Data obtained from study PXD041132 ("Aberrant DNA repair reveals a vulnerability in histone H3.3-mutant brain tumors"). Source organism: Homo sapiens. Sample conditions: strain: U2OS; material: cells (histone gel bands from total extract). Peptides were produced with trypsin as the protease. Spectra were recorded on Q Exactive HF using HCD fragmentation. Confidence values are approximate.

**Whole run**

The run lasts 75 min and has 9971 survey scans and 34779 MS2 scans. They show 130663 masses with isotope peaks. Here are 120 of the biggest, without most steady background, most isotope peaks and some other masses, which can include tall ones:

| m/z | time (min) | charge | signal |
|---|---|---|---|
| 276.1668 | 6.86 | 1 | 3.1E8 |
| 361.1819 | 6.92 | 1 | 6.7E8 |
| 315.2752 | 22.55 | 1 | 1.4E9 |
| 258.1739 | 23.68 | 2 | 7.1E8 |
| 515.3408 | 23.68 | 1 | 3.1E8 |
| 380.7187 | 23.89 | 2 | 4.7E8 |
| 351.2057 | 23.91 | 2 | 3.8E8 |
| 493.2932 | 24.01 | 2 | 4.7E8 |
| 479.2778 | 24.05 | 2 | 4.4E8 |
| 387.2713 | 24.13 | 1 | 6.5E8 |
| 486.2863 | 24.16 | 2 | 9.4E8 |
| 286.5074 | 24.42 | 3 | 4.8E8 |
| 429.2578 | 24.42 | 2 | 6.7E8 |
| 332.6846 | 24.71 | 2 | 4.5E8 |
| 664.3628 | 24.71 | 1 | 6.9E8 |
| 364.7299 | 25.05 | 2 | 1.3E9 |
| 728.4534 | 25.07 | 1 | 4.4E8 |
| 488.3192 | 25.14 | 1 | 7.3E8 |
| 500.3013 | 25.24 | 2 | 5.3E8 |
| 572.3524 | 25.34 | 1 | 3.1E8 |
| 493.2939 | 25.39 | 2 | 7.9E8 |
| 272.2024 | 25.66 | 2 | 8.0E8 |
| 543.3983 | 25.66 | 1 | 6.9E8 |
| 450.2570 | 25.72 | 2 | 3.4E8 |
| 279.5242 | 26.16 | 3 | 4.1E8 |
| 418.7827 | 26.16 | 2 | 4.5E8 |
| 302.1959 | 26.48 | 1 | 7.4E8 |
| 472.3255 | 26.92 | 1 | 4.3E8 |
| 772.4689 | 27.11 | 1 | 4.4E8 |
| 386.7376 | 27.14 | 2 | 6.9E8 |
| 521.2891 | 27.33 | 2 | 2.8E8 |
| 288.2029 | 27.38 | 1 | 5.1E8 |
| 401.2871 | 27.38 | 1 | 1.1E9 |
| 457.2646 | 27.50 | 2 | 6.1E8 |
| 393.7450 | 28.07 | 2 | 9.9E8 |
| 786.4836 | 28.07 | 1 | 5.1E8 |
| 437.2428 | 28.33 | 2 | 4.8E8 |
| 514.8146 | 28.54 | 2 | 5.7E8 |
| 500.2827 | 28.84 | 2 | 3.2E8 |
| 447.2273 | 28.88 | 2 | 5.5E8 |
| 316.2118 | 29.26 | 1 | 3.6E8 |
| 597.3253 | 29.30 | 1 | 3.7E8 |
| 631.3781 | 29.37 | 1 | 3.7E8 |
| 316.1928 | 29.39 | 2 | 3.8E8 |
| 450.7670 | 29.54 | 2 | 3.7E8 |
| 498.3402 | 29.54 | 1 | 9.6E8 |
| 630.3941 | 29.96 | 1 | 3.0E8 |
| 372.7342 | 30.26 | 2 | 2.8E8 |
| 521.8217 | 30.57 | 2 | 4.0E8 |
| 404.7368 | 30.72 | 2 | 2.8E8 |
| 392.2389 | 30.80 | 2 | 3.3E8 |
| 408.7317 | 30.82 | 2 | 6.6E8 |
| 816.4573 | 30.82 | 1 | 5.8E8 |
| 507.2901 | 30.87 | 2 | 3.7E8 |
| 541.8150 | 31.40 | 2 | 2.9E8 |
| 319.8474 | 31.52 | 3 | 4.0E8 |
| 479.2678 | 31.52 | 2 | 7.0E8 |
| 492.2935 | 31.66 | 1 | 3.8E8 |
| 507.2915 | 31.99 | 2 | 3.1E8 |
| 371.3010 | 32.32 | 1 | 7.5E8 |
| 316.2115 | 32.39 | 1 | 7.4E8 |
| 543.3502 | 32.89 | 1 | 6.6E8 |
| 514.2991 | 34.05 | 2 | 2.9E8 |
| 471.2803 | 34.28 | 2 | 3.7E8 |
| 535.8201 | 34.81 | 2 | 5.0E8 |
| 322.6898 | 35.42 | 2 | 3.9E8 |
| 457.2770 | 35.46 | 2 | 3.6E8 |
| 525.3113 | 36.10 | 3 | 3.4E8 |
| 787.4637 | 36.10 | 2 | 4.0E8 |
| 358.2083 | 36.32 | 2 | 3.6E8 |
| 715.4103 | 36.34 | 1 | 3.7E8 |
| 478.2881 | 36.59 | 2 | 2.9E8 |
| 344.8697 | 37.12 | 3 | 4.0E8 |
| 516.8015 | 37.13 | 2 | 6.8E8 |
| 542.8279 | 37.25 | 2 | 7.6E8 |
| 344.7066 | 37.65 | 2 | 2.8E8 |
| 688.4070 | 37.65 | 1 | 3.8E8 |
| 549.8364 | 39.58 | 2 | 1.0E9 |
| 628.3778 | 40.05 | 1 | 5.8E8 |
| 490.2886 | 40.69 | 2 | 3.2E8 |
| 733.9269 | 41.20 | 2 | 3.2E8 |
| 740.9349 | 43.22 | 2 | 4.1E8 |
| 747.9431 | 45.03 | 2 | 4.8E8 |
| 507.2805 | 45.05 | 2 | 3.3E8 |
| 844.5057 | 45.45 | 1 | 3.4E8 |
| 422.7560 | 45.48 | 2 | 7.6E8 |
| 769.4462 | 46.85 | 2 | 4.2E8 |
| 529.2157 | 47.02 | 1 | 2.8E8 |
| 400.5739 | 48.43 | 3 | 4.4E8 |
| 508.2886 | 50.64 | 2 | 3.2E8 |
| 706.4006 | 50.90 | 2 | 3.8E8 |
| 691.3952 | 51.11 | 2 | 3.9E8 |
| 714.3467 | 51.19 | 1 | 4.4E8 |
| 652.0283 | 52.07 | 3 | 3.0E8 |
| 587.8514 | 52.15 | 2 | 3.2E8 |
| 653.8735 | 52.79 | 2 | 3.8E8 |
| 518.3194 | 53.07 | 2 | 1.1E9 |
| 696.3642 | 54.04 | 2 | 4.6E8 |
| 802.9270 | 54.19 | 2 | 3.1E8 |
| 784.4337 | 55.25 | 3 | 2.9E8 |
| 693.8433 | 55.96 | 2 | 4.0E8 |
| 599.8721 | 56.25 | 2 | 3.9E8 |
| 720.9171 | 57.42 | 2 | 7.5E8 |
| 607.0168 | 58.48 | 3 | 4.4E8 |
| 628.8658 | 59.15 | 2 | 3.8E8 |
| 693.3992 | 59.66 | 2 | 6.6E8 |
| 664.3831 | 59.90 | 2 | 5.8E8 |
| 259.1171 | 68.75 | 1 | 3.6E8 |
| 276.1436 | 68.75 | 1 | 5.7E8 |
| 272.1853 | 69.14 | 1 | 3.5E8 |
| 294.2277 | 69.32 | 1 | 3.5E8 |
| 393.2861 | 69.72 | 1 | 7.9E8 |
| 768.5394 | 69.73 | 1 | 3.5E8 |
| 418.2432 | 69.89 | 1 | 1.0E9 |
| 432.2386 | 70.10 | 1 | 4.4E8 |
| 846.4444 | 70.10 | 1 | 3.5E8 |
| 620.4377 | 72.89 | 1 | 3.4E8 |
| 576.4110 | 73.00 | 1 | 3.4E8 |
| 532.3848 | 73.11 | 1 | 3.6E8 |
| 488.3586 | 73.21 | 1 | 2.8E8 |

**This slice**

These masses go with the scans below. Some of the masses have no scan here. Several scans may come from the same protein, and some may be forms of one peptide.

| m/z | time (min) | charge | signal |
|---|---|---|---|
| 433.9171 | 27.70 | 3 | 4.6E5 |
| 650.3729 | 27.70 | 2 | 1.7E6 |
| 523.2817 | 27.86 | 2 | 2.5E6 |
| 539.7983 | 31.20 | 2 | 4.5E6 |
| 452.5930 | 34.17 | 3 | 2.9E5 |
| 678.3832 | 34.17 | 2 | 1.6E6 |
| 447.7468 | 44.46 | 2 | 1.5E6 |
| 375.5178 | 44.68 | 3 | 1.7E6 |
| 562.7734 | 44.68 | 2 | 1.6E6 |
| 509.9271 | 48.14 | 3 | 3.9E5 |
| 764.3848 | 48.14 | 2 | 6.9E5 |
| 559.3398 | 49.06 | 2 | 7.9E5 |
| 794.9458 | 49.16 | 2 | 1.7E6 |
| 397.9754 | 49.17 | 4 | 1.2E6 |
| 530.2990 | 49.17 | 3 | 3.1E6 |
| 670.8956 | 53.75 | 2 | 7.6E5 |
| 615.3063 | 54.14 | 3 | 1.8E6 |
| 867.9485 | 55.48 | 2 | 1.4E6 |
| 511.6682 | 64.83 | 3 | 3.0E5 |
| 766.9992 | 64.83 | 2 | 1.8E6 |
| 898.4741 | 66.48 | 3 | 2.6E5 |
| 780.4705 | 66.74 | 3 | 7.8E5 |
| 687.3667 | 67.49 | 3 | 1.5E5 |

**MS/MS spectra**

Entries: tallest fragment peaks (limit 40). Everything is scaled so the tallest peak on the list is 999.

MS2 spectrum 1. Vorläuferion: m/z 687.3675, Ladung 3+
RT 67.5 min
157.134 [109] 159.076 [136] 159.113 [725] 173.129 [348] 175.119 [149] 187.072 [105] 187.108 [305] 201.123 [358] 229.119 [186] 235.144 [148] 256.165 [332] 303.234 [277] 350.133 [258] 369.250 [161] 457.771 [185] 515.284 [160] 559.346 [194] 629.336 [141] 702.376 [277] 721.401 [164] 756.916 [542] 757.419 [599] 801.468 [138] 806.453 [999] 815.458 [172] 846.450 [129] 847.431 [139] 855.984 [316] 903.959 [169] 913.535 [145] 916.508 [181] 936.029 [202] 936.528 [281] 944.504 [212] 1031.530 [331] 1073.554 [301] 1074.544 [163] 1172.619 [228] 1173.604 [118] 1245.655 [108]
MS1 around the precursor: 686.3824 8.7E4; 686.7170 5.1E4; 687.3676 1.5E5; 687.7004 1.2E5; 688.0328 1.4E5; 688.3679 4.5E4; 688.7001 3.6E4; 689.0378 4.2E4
Marked peaks:
mz,ion
175.12,y1
702.38,y5
457.77,y7^2+
515.28,y8^2+
629.34,y10^2+
721.40,y11^2+
756.92,y12^2+
806.45,y13^2+
855.98,y14^2+
187.07,b2
350.13,b3
916.51,b8
1031.53,b9
159.08,a2
369.25,internal AK(+56.03)L
757.42,y12^2+ 13C
Candidate: GEYVVAK(+56.03)LDDLVNWARR
Chance of being right: 90%
Alternative assignments: nothing close
Source protein: NADH dehydrogenase [ubiquinone] iron-sulfur protein 7, mitochondrial (NDUFS7, O75251)

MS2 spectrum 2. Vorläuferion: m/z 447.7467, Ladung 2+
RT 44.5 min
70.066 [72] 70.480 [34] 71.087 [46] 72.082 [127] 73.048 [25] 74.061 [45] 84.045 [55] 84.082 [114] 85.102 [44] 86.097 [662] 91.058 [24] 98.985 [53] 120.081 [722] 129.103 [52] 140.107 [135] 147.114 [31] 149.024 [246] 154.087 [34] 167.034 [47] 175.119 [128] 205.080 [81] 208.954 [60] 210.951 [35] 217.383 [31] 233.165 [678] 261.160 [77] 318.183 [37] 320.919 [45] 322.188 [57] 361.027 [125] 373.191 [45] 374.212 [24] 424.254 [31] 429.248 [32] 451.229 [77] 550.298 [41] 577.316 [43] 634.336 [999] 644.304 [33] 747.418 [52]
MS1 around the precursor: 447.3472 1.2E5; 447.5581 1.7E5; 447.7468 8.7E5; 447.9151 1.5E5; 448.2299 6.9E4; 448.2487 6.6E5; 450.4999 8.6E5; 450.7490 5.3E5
Marked peaks:
mz,ion
175.12,y1
577.32,y4
634.34,y5
747.42,y6
374.21,y6^2+
261.16,b2
318.18,b3
429.25,y3-17
233.17,a2
373.19,internal GMK(+56.03)
86.10,imm(L/I)
120.08,imm(F)
Candidate: FIGMK(+56.03)SR
Chance of being right: 90%
Alternative assignments: nothing close
Source protein: Argininosuccinate synthase (ASS1, P00966) (or a close relative)

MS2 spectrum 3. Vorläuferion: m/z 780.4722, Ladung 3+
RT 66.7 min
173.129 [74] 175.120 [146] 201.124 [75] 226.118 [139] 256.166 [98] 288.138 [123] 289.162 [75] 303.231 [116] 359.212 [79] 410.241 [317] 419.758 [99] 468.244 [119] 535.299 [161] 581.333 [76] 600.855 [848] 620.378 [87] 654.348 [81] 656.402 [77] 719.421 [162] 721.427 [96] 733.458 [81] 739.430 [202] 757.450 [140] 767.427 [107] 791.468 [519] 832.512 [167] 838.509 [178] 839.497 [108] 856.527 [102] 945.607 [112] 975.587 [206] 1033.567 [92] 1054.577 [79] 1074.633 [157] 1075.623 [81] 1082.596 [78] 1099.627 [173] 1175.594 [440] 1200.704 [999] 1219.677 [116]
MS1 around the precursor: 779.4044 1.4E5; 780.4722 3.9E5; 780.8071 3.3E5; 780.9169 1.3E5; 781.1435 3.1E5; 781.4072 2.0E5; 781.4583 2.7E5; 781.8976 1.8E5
Marked peaks:
mz,ion
468.24,y4
581.33,y5
791.47,y7
975.59,y8
1200.70,y10
600.86,y10^2+
656.40,b6
757.45,b7
856.53,b8
739.43,b7-18
838.51,b8-18
839.50,b8-17
419.76,b8-18^2+
173.13,internal SL-28
201.12,internal SL
226.12,internal PQ
256.17,internal AK(+56.03)
410.24,internal PQK(+56.03)
620.38,internal PQK(+56.03)PI
Candidate: TAK(+56.03)SLVTVLGIPQK(+56.03)PIITGYK
Chance of being right: 35%
Alternative assignments: nothing close
Source protein: Cell adhesion molecule 3 (CADM3, Q8N126), if the peptide is right

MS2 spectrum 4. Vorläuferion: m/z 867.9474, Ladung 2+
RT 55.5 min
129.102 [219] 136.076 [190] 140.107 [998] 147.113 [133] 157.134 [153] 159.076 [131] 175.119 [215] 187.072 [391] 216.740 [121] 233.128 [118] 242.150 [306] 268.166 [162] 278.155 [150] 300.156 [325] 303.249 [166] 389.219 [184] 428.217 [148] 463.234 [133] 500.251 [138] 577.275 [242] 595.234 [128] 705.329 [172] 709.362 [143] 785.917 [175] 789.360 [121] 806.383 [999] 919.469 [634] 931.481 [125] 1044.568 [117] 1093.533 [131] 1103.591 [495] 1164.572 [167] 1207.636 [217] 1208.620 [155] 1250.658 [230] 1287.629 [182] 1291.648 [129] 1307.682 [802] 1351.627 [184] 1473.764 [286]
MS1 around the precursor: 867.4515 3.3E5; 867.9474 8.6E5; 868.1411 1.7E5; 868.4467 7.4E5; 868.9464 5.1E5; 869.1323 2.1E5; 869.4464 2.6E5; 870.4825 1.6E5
Marked peaks:
mz,ion
147.11,y1
278.16,y2
463.23,y4
577.28,y5
705.33,y6
806.38,y7
919.47,y8
1103.59,y9
1250.66,y10
1307.68,y11
187.07,b2
300.16,b3
428.22,b4
129.10,y1-18
789.36,y7-17
709.36,y12-18^2+
159.08,a2
242.15,internal LQ
389.22,internal GFK(+56.03)
Candidate: DALQGFK(+56.03)ITQNNAMK
Chance of being right: 90%
Alternative assignments: nothing close
Source protein: U1 small nuclear ribonucleoprotein A (SNRPA, P09012)

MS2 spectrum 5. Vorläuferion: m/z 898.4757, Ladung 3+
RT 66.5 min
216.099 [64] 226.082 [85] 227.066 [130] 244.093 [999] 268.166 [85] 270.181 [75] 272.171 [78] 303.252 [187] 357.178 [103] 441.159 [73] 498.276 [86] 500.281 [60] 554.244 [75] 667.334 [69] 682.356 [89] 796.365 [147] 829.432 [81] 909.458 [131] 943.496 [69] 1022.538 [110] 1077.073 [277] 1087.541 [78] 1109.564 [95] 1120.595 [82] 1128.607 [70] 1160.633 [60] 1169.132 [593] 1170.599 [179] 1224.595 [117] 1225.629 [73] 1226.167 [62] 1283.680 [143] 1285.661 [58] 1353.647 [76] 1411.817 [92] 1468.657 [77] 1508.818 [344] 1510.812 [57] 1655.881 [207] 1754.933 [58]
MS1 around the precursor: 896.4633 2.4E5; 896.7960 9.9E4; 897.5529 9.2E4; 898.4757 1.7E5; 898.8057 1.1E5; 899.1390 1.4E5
Marked peaks:
mz,ion
1087.54,y9
1283.68,y11
1508.82,y13
1655.88,y14
1754.93,y15
943.50,y16^2+
1077.07,y19^2+
1120.60,y20^2+
1169.13,y21^2+
244.09,b2
357.18,b3
226.08,b2-18
227.07,b2-17
216.10,a2
268.17,internal PGL
498.28,internal PGLMV
Candidate: DQIPSPGLMVFPKPVTALEYTFSR
Chance of being right: 90%
Alternative assignments: nothing close
Source protein: Sodium/potassium-transporting ATPase subunit beta-3 (ATP1B3, P54709)

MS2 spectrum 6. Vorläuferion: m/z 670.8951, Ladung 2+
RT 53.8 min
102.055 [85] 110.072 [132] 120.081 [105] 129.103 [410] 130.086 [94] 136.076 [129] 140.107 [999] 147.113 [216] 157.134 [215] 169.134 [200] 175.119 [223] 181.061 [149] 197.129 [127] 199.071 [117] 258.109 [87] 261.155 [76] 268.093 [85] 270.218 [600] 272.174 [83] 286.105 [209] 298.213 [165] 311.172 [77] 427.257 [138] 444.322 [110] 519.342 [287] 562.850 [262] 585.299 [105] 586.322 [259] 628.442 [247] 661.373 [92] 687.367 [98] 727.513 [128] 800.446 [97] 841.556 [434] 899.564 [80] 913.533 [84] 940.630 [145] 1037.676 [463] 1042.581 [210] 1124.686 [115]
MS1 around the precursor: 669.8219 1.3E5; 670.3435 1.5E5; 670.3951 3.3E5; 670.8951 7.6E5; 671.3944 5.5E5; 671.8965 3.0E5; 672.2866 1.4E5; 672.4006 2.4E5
Marked peaks:
mz,ion
147.11,y1
261.16,y2
586.32,y5
687.37,y6
800.45,y7
913.53,y8
1042.58,y9
298.21,b2
427.26,b3
129.10,y1-18
130.09,y1-17
157.13,a1
270.22,a2
102.06,imm(E)
Candidate: K(+56.03)IEILTPEVNK at M+1
Chance of being right: 75%
Alternative assignments: nothing close
Source protein: Pre-mRNA-splicing factor 18 (PRPF18, Q99633), if the peptide is right

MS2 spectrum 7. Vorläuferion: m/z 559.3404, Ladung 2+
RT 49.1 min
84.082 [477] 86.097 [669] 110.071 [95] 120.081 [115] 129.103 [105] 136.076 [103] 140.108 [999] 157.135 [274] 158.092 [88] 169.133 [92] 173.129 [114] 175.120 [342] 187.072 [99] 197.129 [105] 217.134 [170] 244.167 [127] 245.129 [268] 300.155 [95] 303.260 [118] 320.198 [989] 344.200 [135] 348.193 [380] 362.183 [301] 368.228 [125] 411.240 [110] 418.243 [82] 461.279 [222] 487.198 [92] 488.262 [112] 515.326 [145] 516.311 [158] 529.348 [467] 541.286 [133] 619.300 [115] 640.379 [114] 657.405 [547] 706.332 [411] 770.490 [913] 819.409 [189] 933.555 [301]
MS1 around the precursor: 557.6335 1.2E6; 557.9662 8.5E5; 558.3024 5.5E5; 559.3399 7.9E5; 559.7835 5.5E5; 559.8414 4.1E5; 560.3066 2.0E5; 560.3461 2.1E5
Marked peaks:
mz,ion
175.12,y1
529.35,y4
657.41,y5
770.49,y6
933.56,y7
348.19,b2
461.28,b3
158.09,y1-17
640.38,y5-17
157.14,a1
320.20,a2
86.10,imm(L/I)
136.08,imm(Y)
Candidate: K(+56.03)YIQGLK(+56.03)R
Chance of being right: 90%
Alternative assignments: nothing close
Source protein: Pre-mRNA-splicing factor 18 (PRPF18, Q99633)

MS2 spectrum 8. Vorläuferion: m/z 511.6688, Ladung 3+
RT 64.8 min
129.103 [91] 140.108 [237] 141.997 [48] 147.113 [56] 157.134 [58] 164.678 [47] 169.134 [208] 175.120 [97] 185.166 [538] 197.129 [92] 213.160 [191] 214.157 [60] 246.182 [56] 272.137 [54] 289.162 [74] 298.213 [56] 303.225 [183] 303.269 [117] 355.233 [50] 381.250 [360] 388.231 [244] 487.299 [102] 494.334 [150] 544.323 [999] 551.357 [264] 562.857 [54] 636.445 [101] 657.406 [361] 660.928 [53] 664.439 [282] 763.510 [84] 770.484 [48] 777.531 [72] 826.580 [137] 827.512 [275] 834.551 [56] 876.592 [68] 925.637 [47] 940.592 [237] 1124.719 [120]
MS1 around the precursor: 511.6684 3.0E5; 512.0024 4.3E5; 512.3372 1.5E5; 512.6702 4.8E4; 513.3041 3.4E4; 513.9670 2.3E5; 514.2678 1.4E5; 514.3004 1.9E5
Marked peaks:
mz,ion
175.12,y1
289.16,y2
388.23,y3
487.30,y4
544.32,y5
657.41,y6
770.48,y7
827.51,y8
940.59,y9
1124.72,y10
562.86,y10^2+
660.93,y12^2+
213.16,b2
763.51,b7
876.59,b8
272.14,y2-17
185.17,a2
169.13,internal PV-28
197.13,internal PV
298.21,internal K(+56.03)L
355.23,internal K(+56.03)LG
381.25,internal PVK(+56.03)
494.33,internal IPVK(+56.03)
551.36,internal PVK(+56.03)LG
664.44,internal PVK(+56.03)LGI
Candidate: VIPVK(+56.03)LGIIGVVNR
Chance of being right: 90%
Alternative assignments: nothing close
Source protein: Dynamin-1-like protein (DNM1L, O00429)

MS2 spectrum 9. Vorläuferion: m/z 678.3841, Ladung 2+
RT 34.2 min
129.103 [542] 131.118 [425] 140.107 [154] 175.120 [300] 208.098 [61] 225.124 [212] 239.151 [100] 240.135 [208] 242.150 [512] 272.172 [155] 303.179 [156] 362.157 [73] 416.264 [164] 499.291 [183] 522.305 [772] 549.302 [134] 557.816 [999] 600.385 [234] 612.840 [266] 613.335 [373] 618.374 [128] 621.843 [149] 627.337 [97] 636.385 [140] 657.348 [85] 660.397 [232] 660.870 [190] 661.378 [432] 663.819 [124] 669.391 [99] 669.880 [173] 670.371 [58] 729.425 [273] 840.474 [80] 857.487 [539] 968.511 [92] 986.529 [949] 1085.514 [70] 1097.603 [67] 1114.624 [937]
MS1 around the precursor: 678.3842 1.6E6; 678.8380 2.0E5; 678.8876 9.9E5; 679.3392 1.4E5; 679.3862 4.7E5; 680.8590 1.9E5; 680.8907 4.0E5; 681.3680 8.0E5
Marked peaks:
mz,ion
175.12,y1
303.18,y2
416.26,y3
600.39,y4
729.43,y5
857.49,y6
986.53,y7
1114.62,y8
557.82,y8^2+
621.84,y9^2+
242.15,b2
499.29,b4
968.51,y7-18
1097.60,y8-17
549.30,y8-17^2+
612.84,y9-18^2+
613.34,y9-17^2+
225.12,b2-17
669.39,parent-18^2+
669.88,parent-17^2+
Candidate: LQKEQEK(+56.03)LQR
Chance of being right: 90%
Alternative assignments: nothing close
Source protein: Eukaryotic translation initiation factor 4B (EIF4B, P23588)

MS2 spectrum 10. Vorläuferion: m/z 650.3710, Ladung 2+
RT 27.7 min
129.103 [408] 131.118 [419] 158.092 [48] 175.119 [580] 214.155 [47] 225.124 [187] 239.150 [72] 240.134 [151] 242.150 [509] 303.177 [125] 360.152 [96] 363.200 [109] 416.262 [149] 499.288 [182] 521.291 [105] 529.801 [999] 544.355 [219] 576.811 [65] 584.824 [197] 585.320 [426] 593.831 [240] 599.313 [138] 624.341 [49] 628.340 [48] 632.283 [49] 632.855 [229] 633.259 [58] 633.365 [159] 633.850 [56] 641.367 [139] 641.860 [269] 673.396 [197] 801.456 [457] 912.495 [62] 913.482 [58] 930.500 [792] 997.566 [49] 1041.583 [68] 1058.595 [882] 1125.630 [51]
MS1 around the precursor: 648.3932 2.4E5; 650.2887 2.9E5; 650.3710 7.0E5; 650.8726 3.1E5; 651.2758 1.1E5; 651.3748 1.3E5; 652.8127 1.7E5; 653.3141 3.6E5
Relative to scan 9, the neutral mass is about 56.03 Da lighter. Recurring here: that scan's b2, b4, y1, y2 and y3. Shifted by that mass: that scan's y4 to 544.36, y5 to 673.40, y6 to 801.46, y7 to 930.50, y8 to 1058.60.
Marked peaks:
mz,ion
175.12,y1
303.18,y2
416.26,y3
544.36,y4
673.40,y5
801.46,y6
930.50,y7
1058.60,y8
529.80,y8^2+
593.83,y9^2+
242.15,b2
499.29,b4
997.57,b8
1125.63,b9
158.09,y1-17
912.50,y7-18
521.29,y8-17^2+
584.82,y9-18^2+
585.32,y9-17^2+
225.12,b2-17
214.16,a2
641.37,parent-18^2+
641.86,parent-17^2+
Candidate: LQKEQEKLQR
Chance of being right: 99%
Alternative assignments: nothing close
Source protein: Eukaryotic translation initiation factor 4B (EIF4B, P23588)

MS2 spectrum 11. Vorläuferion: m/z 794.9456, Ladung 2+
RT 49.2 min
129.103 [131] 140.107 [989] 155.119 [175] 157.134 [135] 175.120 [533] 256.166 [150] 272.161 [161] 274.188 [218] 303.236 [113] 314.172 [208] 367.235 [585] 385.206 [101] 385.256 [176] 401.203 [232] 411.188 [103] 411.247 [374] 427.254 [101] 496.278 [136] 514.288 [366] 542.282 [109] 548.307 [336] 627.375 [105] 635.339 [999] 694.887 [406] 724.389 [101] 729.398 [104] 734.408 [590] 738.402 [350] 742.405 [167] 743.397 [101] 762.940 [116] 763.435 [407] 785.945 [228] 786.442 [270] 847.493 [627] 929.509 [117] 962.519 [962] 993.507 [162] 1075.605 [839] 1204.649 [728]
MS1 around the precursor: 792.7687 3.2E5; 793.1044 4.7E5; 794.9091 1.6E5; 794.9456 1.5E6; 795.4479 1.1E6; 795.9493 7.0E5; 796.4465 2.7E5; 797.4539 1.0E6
Marked peaks:
mz,ion
175.12,y1
274.19,y2
411.25,y3
548.31,y4
635.34,y5
734.41,y6
847.49,y7
962.52,y8
1075.61,y9
1204.65,y10
694.89,y11^2+
738.40,y12^2+
514.29,b4
627.38,b5
742.41,b6
729.40,y12-18^2+
367.24,b3-18
496.28,b4-18
724.39,b6-18
785.95,parent-18^2+
272.16,internal SK(+56.03)
314.17,internal K(+56.03)E
401.20,internal SK(+56.03)E
427.25,internal K(+56.03)EL
542.28,internal K(+56.03)ELD
786.44,parent-18^2+ 13C
Candidate: LSK(+56.03)ELDLVSHHVR
Chance of being right: 90%
Alternative assignments: nothing close
Source protein: Nucleobindin-2 (NUCB2, P80303)

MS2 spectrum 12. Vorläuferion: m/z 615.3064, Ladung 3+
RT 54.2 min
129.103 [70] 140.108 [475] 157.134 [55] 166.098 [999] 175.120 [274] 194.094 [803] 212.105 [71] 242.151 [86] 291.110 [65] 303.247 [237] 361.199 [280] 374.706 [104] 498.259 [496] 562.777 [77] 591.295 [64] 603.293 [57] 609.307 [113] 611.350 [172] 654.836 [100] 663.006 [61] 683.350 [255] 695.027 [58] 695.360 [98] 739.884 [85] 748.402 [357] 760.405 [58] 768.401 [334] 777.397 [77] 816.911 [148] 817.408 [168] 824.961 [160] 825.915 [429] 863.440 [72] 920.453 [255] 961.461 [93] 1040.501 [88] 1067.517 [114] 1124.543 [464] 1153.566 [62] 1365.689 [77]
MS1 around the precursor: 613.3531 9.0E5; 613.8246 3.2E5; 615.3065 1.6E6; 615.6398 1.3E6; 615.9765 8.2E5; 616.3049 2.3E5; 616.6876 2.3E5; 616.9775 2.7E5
Marked peaks:
mz,ion
175.12,y1
361.20,y2
498.26,y3
611.35,y4
748.40,y5
374.71,y5^2+
920.45,y7
1067.52,y8
1124.54,y9
562.78,y9^2+
654.84,y10^2+
1365.69,y11
683.35,y11^2+
739.88,y12^2+
768.40,y13^2+
777.40,b8
816.91,y14-17^2+
609.31,parent-18^3+
242.15,internal GK(+56.03)
817.41,y14-17^2+ 13C
Candidate: GHNGLGK(+56.03)GFGDHIHWR
Chance of being right: 90%
Alternative assignments: nothing close
Source protein: Thioredoxin domain-containing protein 12 (TXNDC12, O95881)

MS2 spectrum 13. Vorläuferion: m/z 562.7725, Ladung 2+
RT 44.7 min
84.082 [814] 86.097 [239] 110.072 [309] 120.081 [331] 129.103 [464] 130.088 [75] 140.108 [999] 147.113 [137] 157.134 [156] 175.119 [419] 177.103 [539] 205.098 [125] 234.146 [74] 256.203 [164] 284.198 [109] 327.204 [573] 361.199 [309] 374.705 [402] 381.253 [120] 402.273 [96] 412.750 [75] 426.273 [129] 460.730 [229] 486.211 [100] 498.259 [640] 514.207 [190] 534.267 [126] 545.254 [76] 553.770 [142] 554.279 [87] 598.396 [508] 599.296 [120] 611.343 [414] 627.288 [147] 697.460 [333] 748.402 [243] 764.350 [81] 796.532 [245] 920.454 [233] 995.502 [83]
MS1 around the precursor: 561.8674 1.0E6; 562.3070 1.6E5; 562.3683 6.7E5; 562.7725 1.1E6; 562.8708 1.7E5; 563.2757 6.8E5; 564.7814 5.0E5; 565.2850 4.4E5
Against scan 12, the neutral mass is about 719.37 Da lighter. Recurring here: scan 12's y1, y2, y3, y4, y5, y5^2+ and y7.
Marked peaks:
mz,ion
175.12,y1
361.20,y2
498.26,y3
611.34,y4
748.40,y5
374.71,y5^2+
920.45,y7
460.73,y7^2+
534.27,y8^2+
205.10,b2
514.21,b5
627.29,b6
764.35,b7
177.10,a2
486.21,a5
599.30,a6
553.77,parent-18^2+
86.10,imm(L/I)
110.07,imm(H)
120.08,imm(F)
Candidate: GFGDHIHWR
Chance of being right: 99%
Alternative assignments: nothing close
Source protein: Thioredoxin domain-containing protein 12 (TXNDC12, O95881)

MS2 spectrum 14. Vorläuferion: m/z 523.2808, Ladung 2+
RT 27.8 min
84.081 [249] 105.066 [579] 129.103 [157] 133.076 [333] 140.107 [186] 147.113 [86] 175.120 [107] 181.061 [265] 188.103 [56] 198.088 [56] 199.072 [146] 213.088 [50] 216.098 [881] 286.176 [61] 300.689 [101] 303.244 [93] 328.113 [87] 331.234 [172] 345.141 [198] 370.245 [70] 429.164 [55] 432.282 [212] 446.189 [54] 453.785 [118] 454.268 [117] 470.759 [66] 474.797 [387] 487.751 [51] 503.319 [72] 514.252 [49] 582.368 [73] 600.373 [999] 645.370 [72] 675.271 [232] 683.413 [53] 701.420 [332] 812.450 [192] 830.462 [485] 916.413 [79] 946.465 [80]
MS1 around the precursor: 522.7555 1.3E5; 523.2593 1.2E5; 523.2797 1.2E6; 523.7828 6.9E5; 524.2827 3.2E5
Marked peaks:
mz,ion
147.11,y1
331.23,y2
432.28,y3
503.32,y4
600.37,y5
300.69,y5^2+
701.42,y6
830.46,y7
216.10,b2
345.14,b3
446.19,b4
129.10,y1-18
683.41,y6-18
812.45,y7-18
470.76,y8-18^2+
198.09,b2-18
199.07,b2-17
328.11,b3-17
429.16,b4-17
188.10,a2
286.18,internal TK(+56.03)
454.27,internal PATK(+56.03)
84.08,imm(K-17)
Candidate: SQETPATK(+56.03)K
Chance of being right: 90%
Alternative assignments: nothing close
Source protein: U1 small nuclear ribonucleoprotein A (SNRPA, P09012)

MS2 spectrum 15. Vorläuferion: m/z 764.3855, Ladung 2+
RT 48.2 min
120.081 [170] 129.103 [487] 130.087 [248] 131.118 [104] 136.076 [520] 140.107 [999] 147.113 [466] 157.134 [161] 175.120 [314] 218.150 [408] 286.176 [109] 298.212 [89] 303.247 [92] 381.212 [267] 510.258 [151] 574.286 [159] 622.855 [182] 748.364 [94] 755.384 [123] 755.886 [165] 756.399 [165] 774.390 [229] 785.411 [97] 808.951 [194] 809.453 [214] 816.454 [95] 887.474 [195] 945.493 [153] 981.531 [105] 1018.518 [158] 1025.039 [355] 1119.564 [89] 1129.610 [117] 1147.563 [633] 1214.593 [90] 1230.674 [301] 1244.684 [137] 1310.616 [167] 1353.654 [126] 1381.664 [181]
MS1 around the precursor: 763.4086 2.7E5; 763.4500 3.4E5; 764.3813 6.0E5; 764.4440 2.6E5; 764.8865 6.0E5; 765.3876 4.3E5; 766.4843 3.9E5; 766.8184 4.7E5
Marked peaks:
mz,ion
147.11,y1
218.15,y2
381.21,y3
510.26,y4
774.39,b6
887.47,b7
1018.52,b8
1147.56,b9
574.29,b9^2+
1310.62,b10
1381.66,b11
129.10,y1-18
130.09,y1-17
1119.56,a9
755.38,parent-18^2+
120.08,imm(F)
136.08,imm(Y)
755.89,parent-18^2+ 13C
Candidate: FK(+56.03)GRNDLMEYAK
Chance of being right: 85%
Alternative assignments: nothing close
Source protein: Argininosuccinate synthase (ASS1, P00966)

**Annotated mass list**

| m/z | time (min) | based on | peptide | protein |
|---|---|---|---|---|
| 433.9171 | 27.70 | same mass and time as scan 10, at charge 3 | LQKEQEKLQR | EIF4B |
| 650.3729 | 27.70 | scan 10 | LQKEQEKLQR | EIF4B |
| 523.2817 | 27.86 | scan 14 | SQETPATK(+56.03)K | SNRPA |
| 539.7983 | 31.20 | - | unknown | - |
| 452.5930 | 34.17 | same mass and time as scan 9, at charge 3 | LQKEQEK(+56.03)LQR | EIF4B |
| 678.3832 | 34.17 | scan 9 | LQKEQEK(+56.03)LQR | EIF4B |
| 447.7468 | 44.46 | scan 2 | FIGMK(+56.03)SR | ASS1 (or a close relative) |
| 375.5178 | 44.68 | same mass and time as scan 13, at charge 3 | GFGDHIHWR | TXNDC12 |
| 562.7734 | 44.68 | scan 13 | GFGDHIHWR | TXNDC12 |
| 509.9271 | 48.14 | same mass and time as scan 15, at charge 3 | FK(+56.03)GRNDLMEYAK | ASS1 |
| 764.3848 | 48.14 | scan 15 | FK(+56.03)GRNDLMEYAK | ASS1 |
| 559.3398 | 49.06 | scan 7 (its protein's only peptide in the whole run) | K(+56.03)YIQGLK(+56.03)R | PRPF18 (rests on one peptide) |
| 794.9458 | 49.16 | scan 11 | LSK(+56.03)ELDLVSHHVR | NUCB2 |
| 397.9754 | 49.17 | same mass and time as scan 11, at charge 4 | LSK(+56.03)ELDLVSHHVR | NUCB2 |
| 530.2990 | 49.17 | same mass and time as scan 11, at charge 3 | LSK(+56.03)ELDLVSHHVR | NUCB2 |
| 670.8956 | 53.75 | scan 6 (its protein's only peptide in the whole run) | K(+56.03)IEILTPEVNK at M+1 (uncertain) | PRPF18, if the peptide is right (rests on one peptide) |
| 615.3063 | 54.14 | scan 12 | GHNGLGK(+56.03)GFGDHIHWR | TXNDC12 |
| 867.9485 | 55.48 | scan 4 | DALQGFK(+56.03)ITQNNAMK | SNRPA |
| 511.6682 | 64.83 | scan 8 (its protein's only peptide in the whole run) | VIPVK(+56.03)LGIIGVVNR | DNM1L (rests on one peptide) |
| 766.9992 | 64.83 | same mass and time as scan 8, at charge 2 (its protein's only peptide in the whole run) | VIPVK(+56.03)LGIIGVVNR | DNM1L (rests on one peptide) |
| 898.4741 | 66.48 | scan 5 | DQIPSPGLMVFPKPVTALEYTFSR | ATP1B3 |
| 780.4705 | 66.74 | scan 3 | TAK(+56.03)SLVTVLGIPQK(+56.03)PIITGYK (only a guess) | CADM3, if the peptide is right |
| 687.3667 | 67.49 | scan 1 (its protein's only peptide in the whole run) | GEYVVAK(+56.03)LDDLVNWARR | NDUFS7 (rests on one peptide) |

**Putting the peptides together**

- Scans 2 and 15: 2 peptides of Argininosuccinate synthase (ASS1, P00966). These scans cover residues 154-165 and 273-279 of its 412 residues. 1 of the peptides could also come from a close relative.
- Scans 4 and 14: 2 peptides of U1 small nuclear ribonucleoprotein A (SNRPA, P09012). These scans cover residues 115-123 and 262-276 of its 282 residues.
- Scans 12 and 13: 2 peptides of Thioredoxin domain-containing protein 12 (TXNDC12, O95881). These scans cover residues 26-41 of its 172 residues.